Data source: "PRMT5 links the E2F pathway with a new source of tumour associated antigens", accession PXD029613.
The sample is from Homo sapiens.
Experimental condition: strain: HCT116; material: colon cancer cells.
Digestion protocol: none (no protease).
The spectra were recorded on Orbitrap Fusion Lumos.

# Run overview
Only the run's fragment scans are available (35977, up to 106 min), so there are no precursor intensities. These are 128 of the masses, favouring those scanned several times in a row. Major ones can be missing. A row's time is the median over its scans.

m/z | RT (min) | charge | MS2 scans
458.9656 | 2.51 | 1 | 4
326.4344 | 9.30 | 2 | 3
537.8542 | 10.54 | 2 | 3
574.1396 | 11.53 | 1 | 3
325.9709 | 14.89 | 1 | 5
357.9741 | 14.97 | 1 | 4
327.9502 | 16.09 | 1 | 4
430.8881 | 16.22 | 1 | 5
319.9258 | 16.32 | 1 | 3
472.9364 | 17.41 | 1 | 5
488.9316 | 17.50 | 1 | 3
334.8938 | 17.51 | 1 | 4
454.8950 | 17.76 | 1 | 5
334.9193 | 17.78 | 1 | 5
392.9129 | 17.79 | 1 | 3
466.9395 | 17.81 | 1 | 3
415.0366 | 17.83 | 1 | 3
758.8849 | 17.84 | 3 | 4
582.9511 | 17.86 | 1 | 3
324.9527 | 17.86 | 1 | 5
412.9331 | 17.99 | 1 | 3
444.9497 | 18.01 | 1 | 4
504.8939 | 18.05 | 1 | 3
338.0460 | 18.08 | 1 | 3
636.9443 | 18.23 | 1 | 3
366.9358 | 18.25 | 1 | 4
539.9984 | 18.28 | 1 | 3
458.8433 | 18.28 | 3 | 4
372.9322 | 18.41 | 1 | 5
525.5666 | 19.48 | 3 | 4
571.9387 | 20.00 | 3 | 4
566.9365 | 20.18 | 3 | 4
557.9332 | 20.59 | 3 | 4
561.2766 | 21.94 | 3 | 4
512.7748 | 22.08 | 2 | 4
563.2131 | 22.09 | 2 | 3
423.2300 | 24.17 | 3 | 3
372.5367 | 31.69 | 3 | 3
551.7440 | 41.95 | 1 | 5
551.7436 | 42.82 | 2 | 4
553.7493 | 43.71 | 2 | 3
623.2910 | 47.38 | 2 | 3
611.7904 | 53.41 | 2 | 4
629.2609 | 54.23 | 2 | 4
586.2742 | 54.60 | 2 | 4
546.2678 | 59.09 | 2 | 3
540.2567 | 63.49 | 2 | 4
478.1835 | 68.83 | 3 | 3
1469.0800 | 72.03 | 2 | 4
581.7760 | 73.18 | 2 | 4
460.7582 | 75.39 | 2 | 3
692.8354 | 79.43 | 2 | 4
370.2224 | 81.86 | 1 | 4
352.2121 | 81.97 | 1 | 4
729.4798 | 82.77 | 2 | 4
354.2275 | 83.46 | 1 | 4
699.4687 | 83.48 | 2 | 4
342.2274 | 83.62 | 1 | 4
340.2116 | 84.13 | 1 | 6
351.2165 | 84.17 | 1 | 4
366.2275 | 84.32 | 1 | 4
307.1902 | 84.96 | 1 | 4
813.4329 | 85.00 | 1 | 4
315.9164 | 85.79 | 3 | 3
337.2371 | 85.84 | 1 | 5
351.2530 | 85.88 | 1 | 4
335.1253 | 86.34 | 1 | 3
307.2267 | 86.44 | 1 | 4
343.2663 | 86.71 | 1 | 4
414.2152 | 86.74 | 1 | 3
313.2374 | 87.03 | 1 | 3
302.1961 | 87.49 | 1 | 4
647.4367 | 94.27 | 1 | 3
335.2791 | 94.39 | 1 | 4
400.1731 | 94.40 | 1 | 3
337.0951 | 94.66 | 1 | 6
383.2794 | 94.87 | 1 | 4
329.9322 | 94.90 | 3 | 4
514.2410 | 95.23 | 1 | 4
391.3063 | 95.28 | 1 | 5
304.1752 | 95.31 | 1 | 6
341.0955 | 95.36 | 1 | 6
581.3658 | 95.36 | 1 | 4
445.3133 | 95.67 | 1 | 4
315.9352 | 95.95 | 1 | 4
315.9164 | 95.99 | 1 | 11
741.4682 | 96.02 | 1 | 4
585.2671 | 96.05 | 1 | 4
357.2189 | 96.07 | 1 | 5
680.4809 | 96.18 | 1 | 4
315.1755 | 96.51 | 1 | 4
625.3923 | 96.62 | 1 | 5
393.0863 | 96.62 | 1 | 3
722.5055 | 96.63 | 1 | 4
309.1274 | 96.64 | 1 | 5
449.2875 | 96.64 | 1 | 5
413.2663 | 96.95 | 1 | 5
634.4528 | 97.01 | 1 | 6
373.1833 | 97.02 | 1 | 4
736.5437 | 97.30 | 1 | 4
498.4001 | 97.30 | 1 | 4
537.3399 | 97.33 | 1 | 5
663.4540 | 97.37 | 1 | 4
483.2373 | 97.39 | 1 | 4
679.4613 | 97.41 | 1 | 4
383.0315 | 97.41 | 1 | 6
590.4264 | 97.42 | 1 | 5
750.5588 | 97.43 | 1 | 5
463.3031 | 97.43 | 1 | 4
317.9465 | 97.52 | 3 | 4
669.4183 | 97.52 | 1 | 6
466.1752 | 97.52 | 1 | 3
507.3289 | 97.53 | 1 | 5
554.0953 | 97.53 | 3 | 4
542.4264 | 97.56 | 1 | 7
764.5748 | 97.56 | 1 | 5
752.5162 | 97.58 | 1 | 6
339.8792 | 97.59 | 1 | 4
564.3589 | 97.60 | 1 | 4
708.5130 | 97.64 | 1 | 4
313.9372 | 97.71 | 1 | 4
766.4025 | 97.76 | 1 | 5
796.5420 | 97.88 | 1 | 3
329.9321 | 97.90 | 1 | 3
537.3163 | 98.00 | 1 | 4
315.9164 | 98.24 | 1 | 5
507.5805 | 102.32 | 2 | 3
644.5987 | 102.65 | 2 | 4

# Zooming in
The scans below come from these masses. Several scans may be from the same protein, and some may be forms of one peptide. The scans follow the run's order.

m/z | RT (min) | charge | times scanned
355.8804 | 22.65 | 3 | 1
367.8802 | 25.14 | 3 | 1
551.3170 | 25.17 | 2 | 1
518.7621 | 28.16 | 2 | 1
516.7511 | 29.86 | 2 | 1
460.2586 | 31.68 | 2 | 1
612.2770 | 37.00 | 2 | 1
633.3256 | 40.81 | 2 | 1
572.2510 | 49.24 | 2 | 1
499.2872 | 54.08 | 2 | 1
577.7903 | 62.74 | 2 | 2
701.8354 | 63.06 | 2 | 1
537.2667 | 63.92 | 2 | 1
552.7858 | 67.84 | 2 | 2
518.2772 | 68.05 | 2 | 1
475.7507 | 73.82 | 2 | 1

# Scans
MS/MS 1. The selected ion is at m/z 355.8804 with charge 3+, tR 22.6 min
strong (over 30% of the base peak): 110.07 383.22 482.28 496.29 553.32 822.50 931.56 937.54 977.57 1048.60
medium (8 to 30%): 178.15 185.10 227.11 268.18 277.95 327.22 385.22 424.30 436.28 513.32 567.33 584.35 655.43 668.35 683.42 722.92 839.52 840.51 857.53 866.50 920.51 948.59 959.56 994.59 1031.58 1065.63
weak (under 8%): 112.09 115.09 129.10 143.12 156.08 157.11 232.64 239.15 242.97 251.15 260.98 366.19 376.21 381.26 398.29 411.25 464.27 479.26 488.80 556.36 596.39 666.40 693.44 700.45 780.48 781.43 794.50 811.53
Best match: KRLDAVRHA
Assignment confidence: confident, 99%
Source protein: E3 ubiquitin-protein transferase MAEA (MAEA, Q7L5Y9)
Peak labels:
y2 +HA	227.11
y3 +R	383.22
y4 +V	482.28
y5 +A	553.32
y6 +D	668.35
y7 +L	781.43
y8 +R	937.54
b3 +KRL	398.29
b4 +D	513.32
b5 +A	584.35
b6 +V	683.42
b7 +R	839.52
b8++ +H	488.80
y3-NH3	366.19
y4-H2O	464.27
y8-NH3	920.51
b2-NH3	268.18
b3-NH3	381.26
b4-NH3	496.29
b5-NH3	567.33
b6-NH3	666.40
b7-NH3	822.50
b8-NH3	959.56
a5	556.36
a6	655.43
a7	811.53
parent	1065.63
internal AVR	327.22
internal RLD	385.22
imm(H)	110.07
imm(R-NH3)	112.09

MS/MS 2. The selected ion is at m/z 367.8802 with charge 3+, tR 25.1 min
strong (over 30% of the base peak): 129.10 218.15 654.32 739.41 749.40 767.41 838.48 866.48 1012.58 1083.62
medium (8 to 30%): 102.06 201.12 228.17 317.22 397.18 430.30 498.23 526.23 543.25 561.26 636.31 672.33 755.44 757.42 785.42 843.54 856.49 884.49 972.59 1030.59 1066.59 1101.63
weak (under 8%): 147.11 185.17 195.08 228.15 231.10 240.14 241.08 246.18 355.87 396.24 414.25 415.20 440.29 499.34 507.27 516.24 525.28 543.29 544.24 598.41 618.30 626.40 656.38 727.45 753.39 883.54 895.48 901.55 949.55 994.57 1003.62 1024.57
Best match: EEREKLVKA
Assignment confidence: confident, 99%
Source protein: T-complex protein 1 subunit zeta (CCT6A, P40227)
Peak labels:
y2 +KA	218.15
y3 +V	317.22
y4 +L	430.30
y7 +REK	843.54
y8 +E	972.59
b3 +EER	415.20
b4 +E	544.24
b5 +K	672.33
b6 +L	785.42
b7 +V	884.49
b8 +K	1012.58
y2-NH3	201.12
b2-H2O	241.08
b3-H2O	397.18
b4-H2O	526.23
b5-H2O	654.32
b6-H2O	767.41
b7-H2O	866.48
b8-H2O	994.57
a1	102.06
a2	231.10
a4	516.24
a6	757.42
a7	856.49
parent	1101.63
internal VK	228.17
internal REK-H2O	396.24
internal REK	414.25
internal EREK	543.29

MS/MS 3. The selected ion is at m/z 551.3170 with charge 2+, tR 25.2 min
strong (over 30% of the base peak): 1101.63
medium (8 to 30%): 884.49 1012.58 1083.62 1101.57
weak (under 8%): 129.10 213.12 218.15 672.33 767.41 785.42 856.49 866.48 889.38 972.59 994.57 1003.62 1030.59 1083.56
The same neutral mass as scan 2, in a different charge state and at about the same time. The peaks in common include scan 2's b5, b6, b7, b8, y2 and y8.
Best match: EEREKLVKA
Assignment confidence: confident, 99%
Source protein: T-complex protein 1 subunit zeta (CCT6A, P40227)
Peak labels:
y2 +KA	218.15
y8	972.59
b5	672.33
b6 +L	785.42
b7 +V	884.49
b8 +K	1012.58
b6-H2O	767.41
b7-H2O	866.48
b8-H2O	994.57
a7	856.49
parent	1101.63

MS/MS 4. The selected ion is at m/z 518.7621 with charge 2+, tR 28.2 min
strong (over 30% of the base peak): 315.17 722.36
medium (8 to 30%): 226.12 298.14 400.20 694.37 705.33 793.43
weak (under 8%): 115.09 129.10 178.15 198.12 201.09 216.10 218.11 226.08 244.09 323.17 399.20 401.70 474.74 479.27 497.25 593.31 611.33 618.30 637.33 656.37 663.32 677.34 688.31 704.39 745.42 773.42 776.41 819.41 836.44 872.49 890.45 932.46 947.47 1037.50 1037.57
Best match: NERPPQPQA
Assignment confidence: confident, 99%
Source protein: Chondroitin sulfate proteoglycan 4 (CSPG4, Q6UVK1)
Peak labels:
y2 +QA	218.11
y3 +P	315.17
y6 +PPQ	637.33
y7 +R	793.43
b2 +NE	244.09
b3 +R	400.20
b4 +P	497.25
b6 +PQ	722.36
b7 +P	819.41
b8 +Q	947.47
y2-NH3	201.09
y3-NH3	298.14
y7-NH3	776.41
b2-H2O	226.08
b6-NH3	705.33
b7-NH3++	401.70
a2	216.10
a6	694.37
internal PQ-CO	198.12
internal PQ	226.12
internal PPQ	323.17
internal RPPQ	479.27

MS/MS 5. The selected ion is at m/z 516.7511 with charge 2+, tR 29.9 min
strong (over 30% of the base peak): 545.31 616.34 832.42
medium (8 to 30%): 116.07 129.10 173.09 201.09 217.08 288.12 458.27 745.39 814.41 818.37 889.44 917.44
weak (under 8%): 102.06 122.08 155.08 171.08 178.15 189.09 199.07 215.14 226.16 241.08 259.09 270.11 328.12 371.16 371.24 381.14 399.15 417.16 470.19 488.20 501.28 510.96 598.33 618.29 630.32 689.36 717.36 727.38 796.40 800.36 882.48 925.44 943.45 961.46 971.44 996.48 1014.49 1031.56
Best match: AESEASSRVP
Assignment confidence: confident, 99%
Source protein: PHD and RING finger domain-containing protein 1 (PHRF1, Q9P1Y6)
Peak labels:
y1 +P	116.07
y2 +V	215.14
y3 +R	371.24
y4 +S	458.27
y5 +S	545.31
y6 +A	616.34
y7 +E	745.39
y8 +S	832.42
y9 +E	961.46
b2 +AE	201.09
b3 +S	288.12
b4 +E	417.16
b5 +A	488.20
b8 +SSR	818.37
b9 +V	917.44
y6-H2O	598.33
y7-H2O	727.38
y8-H2O	814.41
y9-H2O	943.45
b3-H2O	270.11
b4-H2O	399.15
b5-H2O	470.19
b8-H2O	800.36
a2	173.09
a9	889.44
internal ES-CO	189.09
internal ES-H2O	199.07
internal ES	217.08
imm(E)	102.06

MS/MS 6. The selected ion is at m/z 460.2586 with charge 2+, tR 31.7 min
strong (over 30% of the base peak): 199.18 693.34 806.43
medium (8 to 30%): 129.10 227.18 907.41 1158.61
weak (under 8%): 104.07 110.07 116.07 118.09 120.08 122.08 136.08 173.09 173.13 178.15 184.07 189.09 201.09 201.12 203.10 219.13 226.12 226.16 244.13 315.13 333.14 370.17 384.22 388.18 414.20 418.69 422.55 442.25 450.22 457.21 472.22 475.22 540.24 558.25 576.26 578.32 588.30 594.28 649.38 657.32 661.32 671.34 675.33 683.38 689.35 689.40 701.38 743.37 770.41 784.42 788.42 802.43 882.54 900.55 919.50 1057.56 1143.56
Best match: IIDKSGSTV
Assignment confidence: confident, 99%
Source protein: AP-3 complex subunit mu-1 (AP3M1, Q9Y2T2)
Peak labels:
y1 +V	118.09
y2 +T	219.13
y5 +SGS	450.22
y6 +K	578.32
y7 +D	693.34
y8 +I	806.43
b2 +II	227.18
b7	701.38
b8 +T	802.43
y2-H2O	201.12
y7-H2O	675.33
y8-H2O	788.42
b7-H2O	683.38
b8-H2O	784.42
a2	199.18
internal ST	189.09
internal DK	244.13
internal SGST	333.14
internal DKSG	388.18

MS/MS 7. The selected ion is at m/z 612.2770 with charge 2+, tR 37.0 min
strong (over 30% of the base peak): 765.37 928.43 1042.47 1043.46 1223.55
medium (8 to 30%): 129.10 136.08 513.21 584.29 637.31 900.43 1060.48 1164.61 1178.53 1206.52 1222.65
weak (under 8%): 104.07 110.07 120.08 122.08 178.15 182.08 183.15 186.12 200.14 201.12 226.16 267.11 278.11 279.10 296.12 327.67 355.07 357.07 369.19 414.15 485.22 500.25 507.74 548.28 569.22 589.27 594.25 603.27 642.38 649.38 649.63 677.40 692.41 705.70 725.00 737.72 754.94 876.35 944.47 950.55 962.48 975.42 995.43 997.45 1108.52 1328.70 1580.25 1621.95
Best match: DLDRHQYNY
Assignment confidence: confident, 99%
Source protein: Volume-regulated anion channel subunit LRRC8A (LRRC8A, Q8IWT6)
Peak labels:
y1 +Y	182.08
y2 +N	296.12
y7	995.43
y8 +L	1108.52
b4	500.25
b5 +H	637.31
b6 +Q	765.37
b7 +Y	928.43
b8 +N	1042.47
y2-H2O	278.11
y2-NH3	279.10
a2	201.12
a7	900.43
parent-H2O++	603.27
parent	1223.55
imm(H)	110.07
imm(Y)	136.08

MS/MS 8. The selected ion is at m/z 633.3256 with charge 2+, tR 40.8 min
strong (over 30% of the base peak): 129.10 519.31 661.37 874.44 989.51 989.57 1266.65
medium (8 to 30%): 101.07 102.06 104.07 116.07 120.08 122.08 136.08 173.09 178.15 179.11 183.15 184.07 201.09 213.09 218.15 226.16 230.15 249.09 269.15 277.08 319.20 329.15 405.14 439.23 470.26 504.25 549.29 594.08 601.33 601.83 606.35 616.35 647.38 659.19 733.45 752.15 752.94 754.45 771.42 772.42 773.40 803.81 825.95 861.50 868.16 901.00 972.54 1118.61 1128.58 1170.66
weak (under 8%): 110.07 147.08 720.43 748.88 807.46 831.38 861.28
Best match: M[Oxidation]EQQTISITKA
Assignment confidence: confident, 99%
Source protein: DNA replication licensing factor MCM6 (MCM6, Q14566)
Peak labels:
y2 +KA	218.15
y3 +T	319.20
y5 +SI	519.31
y7 +TI	733.45
y8 +Q	861.50
y9 +Q	989.57
y10 +E	1118.61
b2 +M[Oxidation]E	277.08
b3 +Q	405.14
y9-NH3	972.54
b2-CH4SO	213.09
a2	249.09
parent-CH4SO++	601.33
imm(Q)	101.07
imm(E)	102.06

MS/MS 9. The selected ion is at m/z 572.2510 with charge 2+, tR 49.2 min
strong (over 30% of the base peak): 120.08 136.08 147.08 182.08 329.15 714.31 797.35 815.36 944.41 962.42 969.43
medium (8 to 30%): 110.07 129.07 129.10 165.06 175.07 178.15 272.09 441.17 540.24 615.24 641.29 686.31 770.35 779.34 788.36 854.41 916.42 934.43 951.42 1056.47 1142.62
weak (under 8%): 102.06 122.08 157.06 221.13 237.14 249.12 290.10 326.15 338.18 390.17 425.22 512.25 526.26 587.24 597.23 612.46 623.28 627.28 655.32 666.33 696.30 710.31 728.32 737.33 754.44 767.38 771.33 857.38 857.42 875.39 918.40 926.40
Best match: SSDSTHVTFY
Assignment confidence: confident, 99%
Source protein: Oxysterol-binding protein-related protein 8 (OSBPL8, Q9BZF1)
Peak labels:
y1 +Y	182.08
y2 +F	329.15
y5 +HVT	666.33
y6 +T	767.38
y7 +S	854.41
y8 +D	969.43
y9 +S	1056.47
b2 +SS	175.07
b3 +D	290.10
b6 +STH	615.24
b7 +V	714.31
b8 +T	815.36
b9 +F	962.42
y8-H2O	951.42
b2-H2O	157.06
b3-H2O	272.09
b6-H2O	597.23
b7-H2O	696.30
b8-H2O	797.35
b9-H2O	944.41
a2	147.08
a6	587.24
a7	686.31
a9	934.43
internal TF-CO	221.13
internal HV	237.14
internal TF	249.12
internal STH	326.15
internal THV	338.18
internal STHV	425.22
internal DSTH	441.17
imm(H)	110.07
imm(F)	120.08
imm(Y)	136.08

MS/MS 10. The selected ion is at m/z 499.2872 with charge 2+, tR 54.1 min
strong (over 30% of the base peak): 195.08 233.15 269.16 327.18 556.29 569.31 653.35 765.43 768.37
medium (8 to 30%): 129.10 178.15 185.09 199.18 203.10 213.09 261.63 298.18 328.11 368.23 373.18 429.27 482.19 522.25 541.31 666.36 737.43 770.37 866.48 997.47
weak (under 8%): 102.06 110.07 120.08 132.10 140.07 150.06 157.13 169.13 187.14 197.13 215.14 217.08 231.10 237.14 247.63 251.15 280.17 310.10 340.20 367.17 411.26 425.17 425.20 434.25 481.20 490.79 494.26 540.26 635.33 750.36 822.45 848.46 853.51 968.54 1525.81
Best match: RTDPVPVTI
Assignment confidence: confident, 98%
Source protein: Elongator complex protein 5 (ELP5, Q8TE02)
Peak labels:
y1 +I	132.10
y2 +T	233.15
y4 +PV	429.27
b3 +RTD	373.18
b5 +PV	569.31
b6 +P	666.36
b7 +V	765.43
b8 +T	866.48
y2-H2O	215.14
y4-H2O	411.26
b8-H2O	848.46
a5	541.31
a7	737.43
internal PVT-H2O	280.17
internal PVT	298.18

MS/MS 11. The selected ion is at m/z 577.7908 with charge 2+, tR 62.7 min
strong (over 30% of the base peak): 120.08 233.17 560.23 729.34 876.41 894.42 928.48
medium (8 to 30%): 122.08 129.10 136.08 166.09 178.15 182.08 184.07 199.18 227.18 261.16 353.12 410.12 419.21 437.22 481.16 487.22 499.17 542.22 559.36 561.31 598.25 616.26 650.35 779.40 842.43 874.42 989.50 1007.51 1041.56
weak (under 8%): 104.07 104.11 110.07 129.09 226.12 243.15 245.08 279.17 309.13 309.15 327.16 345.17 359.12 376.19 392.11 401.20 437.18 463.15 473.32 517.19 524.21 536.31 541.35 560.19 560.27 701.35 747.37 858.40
Best match: FIDENKELF
Assignment confidence: confident, 99%
Source protein: E3 ubiquitin-protein ligase UBR2 (UBR2, Q8IWV8)
Peak labels:
y1 +F	166.09
y2 +L	279.17
y4 +KE	536.31
y5 +N	650.35
y6 +E	779.40
y7 +D	894.42
y8 +I	1007.51
b2 +FI	261.16
b3 +D	376.19
b6 +ENK	747.37
b7 +E	876.41
b8 +L	989.50
b4-H2O	487.22
b7-H2O	858.40
a2	233.17
internal NK	243.15
internal DE	245.08
internal DEN	359.12
imm(F)	120.08

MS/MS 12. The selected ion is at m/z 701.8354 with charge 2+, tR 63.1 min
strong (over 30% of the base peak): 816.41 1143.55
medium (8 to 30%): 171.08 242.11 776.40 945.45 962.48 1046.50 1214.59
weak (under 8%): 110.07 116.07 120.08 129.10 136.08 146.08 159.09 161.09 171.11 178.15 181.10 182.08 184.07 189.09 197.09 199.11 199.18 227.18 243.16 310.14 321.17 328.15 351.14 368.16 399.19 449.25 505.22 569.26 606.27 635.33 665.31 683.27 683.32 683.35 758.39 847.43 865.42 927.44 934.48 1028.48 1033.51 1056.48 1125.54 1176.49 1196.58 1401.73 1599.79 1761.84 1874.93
Best match: STAPTEPLTHWY
Assignment confidence: confident, 99%
Source protein: Histone-arginine methyltransferase CARM1 (CARM1, Q86X55)
Peak labels:
y1 +Y	182.08
y2 +W	368.16
y3 +H	505.22
y4 +T	606.27
y6 +PL	816.41
y7 +E	945.45
y8 +T	1046.50
y9 +P	1143.55
y10 +A	1214.59
b2 +ST	189.09
y7-H2O	927.44
y8-H2O	1028.48
y9-H2O	1125.54
y10-H2O	1196.58
b2-H2O	171.08
b3-H2O	242.11
b6-H2O	569.26
a2	161.09
internal PT-CO	171.11
internal PT-H2O	181.10
internal PT	199.11
internal PTE-H2O	310.14
internal PTE	328.15
internal APTE	399.19
internal PLTH	449.25
internal PLTHW	635.33
imm(H)	110.07
imm(Y)	136.08
imm(W)	159.09

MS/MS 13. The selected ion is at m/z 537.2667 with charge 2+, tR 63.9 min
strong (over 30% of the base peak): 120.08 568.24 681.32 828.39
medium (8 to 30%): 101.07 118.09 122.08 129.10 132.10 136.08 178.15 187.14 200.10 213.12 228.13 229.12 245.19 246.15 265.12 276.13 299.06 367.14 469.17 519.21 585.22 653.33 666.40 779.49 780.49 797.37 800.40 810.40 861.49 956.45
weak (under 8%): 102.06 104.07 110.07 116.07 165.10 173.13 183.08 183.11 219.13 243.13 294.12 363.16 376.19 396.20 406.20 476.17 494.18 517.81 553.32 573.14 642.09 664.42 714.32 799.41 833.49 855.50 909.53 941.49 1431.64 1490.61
Best match: SEHDVLFQV
Assignment confidence: confident, 99%
Source protein: Chondroitin sulfate proteoglycan 4 (CSPG4, Q6UVK1)
Peak labels:
y1 +V	118.09
y2 +Q	246.15
b4	469.17
b5 +V	568.24
b6 +L	681.32
b7 +F	828.39
b8 +Q	956.45
y2-H2O	228.13
y2-NH3	229.12
y3-NH3	376.19
a6	653.33
a7	800.40
imm(Q)	101.07
imm(E)	102.06
imm(H)	110.07
imm(F)	120.08

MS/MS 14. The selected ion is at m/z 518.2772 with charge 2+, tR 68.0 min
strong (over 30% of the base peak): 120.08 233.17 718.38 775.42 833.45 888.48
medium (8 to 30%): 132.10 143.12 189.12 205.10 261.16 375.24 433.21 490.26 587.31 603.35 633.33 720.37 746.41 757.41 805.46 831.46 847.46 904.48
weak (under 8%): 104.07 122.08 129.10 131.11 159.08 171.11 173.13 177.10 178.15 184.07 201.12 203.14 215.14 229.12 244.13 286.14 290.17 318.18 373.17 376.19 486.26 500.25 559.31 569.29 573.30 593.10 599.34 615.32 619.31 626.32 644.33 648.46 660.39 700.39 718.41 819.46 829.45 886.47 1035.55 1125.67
Best match: FGIDLDTRV
Assignment confidence: confident, 99%
Source protein: ATP-binding cassette sub-family F member 2 (ABCF2, Q9UG63)
Peak labels:
y3 +TRV	375.24
y4 +D	490.26
y5 +L	603.35
y6 +D	718.38
y7 +I	831.46
y8 +G	888.48
b2 +FG	205.10
b3 +I	318.18
b4 +D	433.21
a2	177.10
parent	1035.55
internal GID	286.14
imm(F)	120.08
Looks chimeric with: FLDKELTGL (2+), giving y1 132.10, y2 189.12, b2 261.16, y3 290.17, b3 376.19, b5 633.33, y6 660.39, b6 746.41, y7 775.42, b7 847.46, b8 904.48

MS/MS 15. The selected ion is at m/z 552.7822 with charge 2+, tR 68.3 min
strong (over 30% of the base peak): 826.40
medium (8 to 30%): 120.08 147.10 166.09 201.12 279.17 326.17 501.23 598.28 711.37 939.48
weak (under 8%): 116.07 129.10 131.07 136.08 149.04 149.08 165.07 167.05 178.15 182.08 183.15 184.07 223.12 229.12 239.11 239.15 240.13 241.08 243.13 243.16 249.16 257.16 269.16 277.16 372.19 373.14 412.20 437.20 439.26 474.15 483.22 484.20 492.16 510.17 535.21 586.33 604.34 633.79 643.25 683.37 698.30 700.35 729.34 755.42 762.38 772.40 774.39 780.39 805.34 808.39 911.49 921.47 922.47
Best match: KQDEPIDLF
Assignment confidence: confident, 99%
Source protein: T-complex protein 1 subunit zeta (CCT6A, P40227)
Peak labels:
y1 +F	166.09
y2 +L	279.17
y5 +PID	604.34
b2 +KQ	257.16
b3 +D	372.19
b4 +E	501.23
b5 +P	598.28
b6 +I	711.37
b7 +D	826.40
b8 +L	939.48
y5-H2O	586.33
b2-H2O	239.15
b2-NH3	240.13
b4-H2O	483.22
b4-NH3	484.20
b7-H2O	808.39
b8-H2O	921.47
a6	683.37
a8	911.49
internal ID-CO	201.12
internal ID	229.12
internal PID	326.17
internal QDE	373.14
internal PIDL	439.26
imm(F)	120.08

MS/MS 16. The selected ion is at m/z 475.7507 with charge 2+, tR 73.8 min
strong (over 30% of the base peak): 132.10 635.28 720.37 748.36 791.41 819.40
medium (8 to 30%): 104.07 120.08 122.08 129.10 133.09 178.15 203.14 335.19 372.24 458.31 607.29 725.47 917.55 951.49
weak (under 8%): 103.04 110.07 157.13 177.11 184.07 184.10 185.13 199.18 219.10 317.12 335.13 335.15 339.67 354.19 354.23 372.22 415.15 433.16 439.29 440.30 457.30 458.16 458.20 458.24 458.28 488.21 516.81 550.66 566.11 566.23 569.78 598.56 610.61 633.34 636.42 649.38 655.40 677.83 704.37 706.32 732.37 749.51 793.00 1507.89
Best match: DERSFLAL
Assignment confidence: likely, 80%
Source protein: Ubiquitin carboxyl-terminal hydrolase 15 (USP15, Q9Y4E8), if the peptide is right
Peak labels:
y1 +L	132.10
y2 +A	203.14
b4	488.21
b5 +F	635.28
b6 +L	748.36
b7 +A	819.40
y2-H2O	185.13
a5	607.29
a6	720.37
a7	791.41
imm(F)	120.08

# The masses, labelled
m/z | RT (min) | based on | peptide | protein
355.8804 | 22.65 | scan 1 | KRLDAVRHA | MAEA
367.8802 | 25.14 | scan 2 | EEREKLVKA | CCT6A
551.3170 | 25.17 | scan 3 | EEREKLVKA | CCT6A
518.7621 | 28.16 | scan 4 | NERPPQPQA | CSPG4
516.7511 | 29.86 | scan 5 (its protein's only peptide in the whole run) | AESEASSRVP | PHRF1 (rests on one peptide)
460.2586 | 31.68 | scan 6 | IIDKSGSTV | AP3M1
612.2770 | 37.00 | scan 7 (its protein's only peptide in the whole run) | DLDRHQYNY | LRRC8A (rests on one peptide)
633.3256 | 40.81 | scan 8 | M[Oxidation]EQQTISITKA | MCM6
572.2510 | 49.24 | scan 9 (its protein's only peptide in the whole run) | SSDSTHVTFY | OSBPL8 (rests on one peptide)
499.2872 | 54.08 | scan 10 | RTDPVPVTI | ELP5
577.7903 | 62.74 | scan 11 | FIDENKELF | UBR2
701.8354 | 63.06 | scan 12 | STAPTEPLTHWY | CARM1
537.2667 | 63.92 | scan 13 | SEHDVLFQV | CSPG4
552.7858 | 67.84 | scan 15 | KQDEPIDLF | CCT6A
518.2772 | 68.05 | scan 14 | FGIDLDTRV | ABCF2
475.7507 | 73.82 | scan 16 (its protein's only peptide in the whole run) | DERSFLAL (uncertain) | USP15, if the peptide is right (rests on one peptide)

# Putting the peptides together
- Scans 2, 3 and 15: 2 peptides of T-complex protein 1 subunit zeta (CCT6A, P40227). These scans cover residues 181-189 and 254-262 of its 531 residues.
- Scans 4 and 13: 2 peptides of Chondroitin sulfate proteoglycan 4 (CSPG4, Q6UVK1). These scans cover residues 1743-1751 and 1829-1837 of its 2322 residues.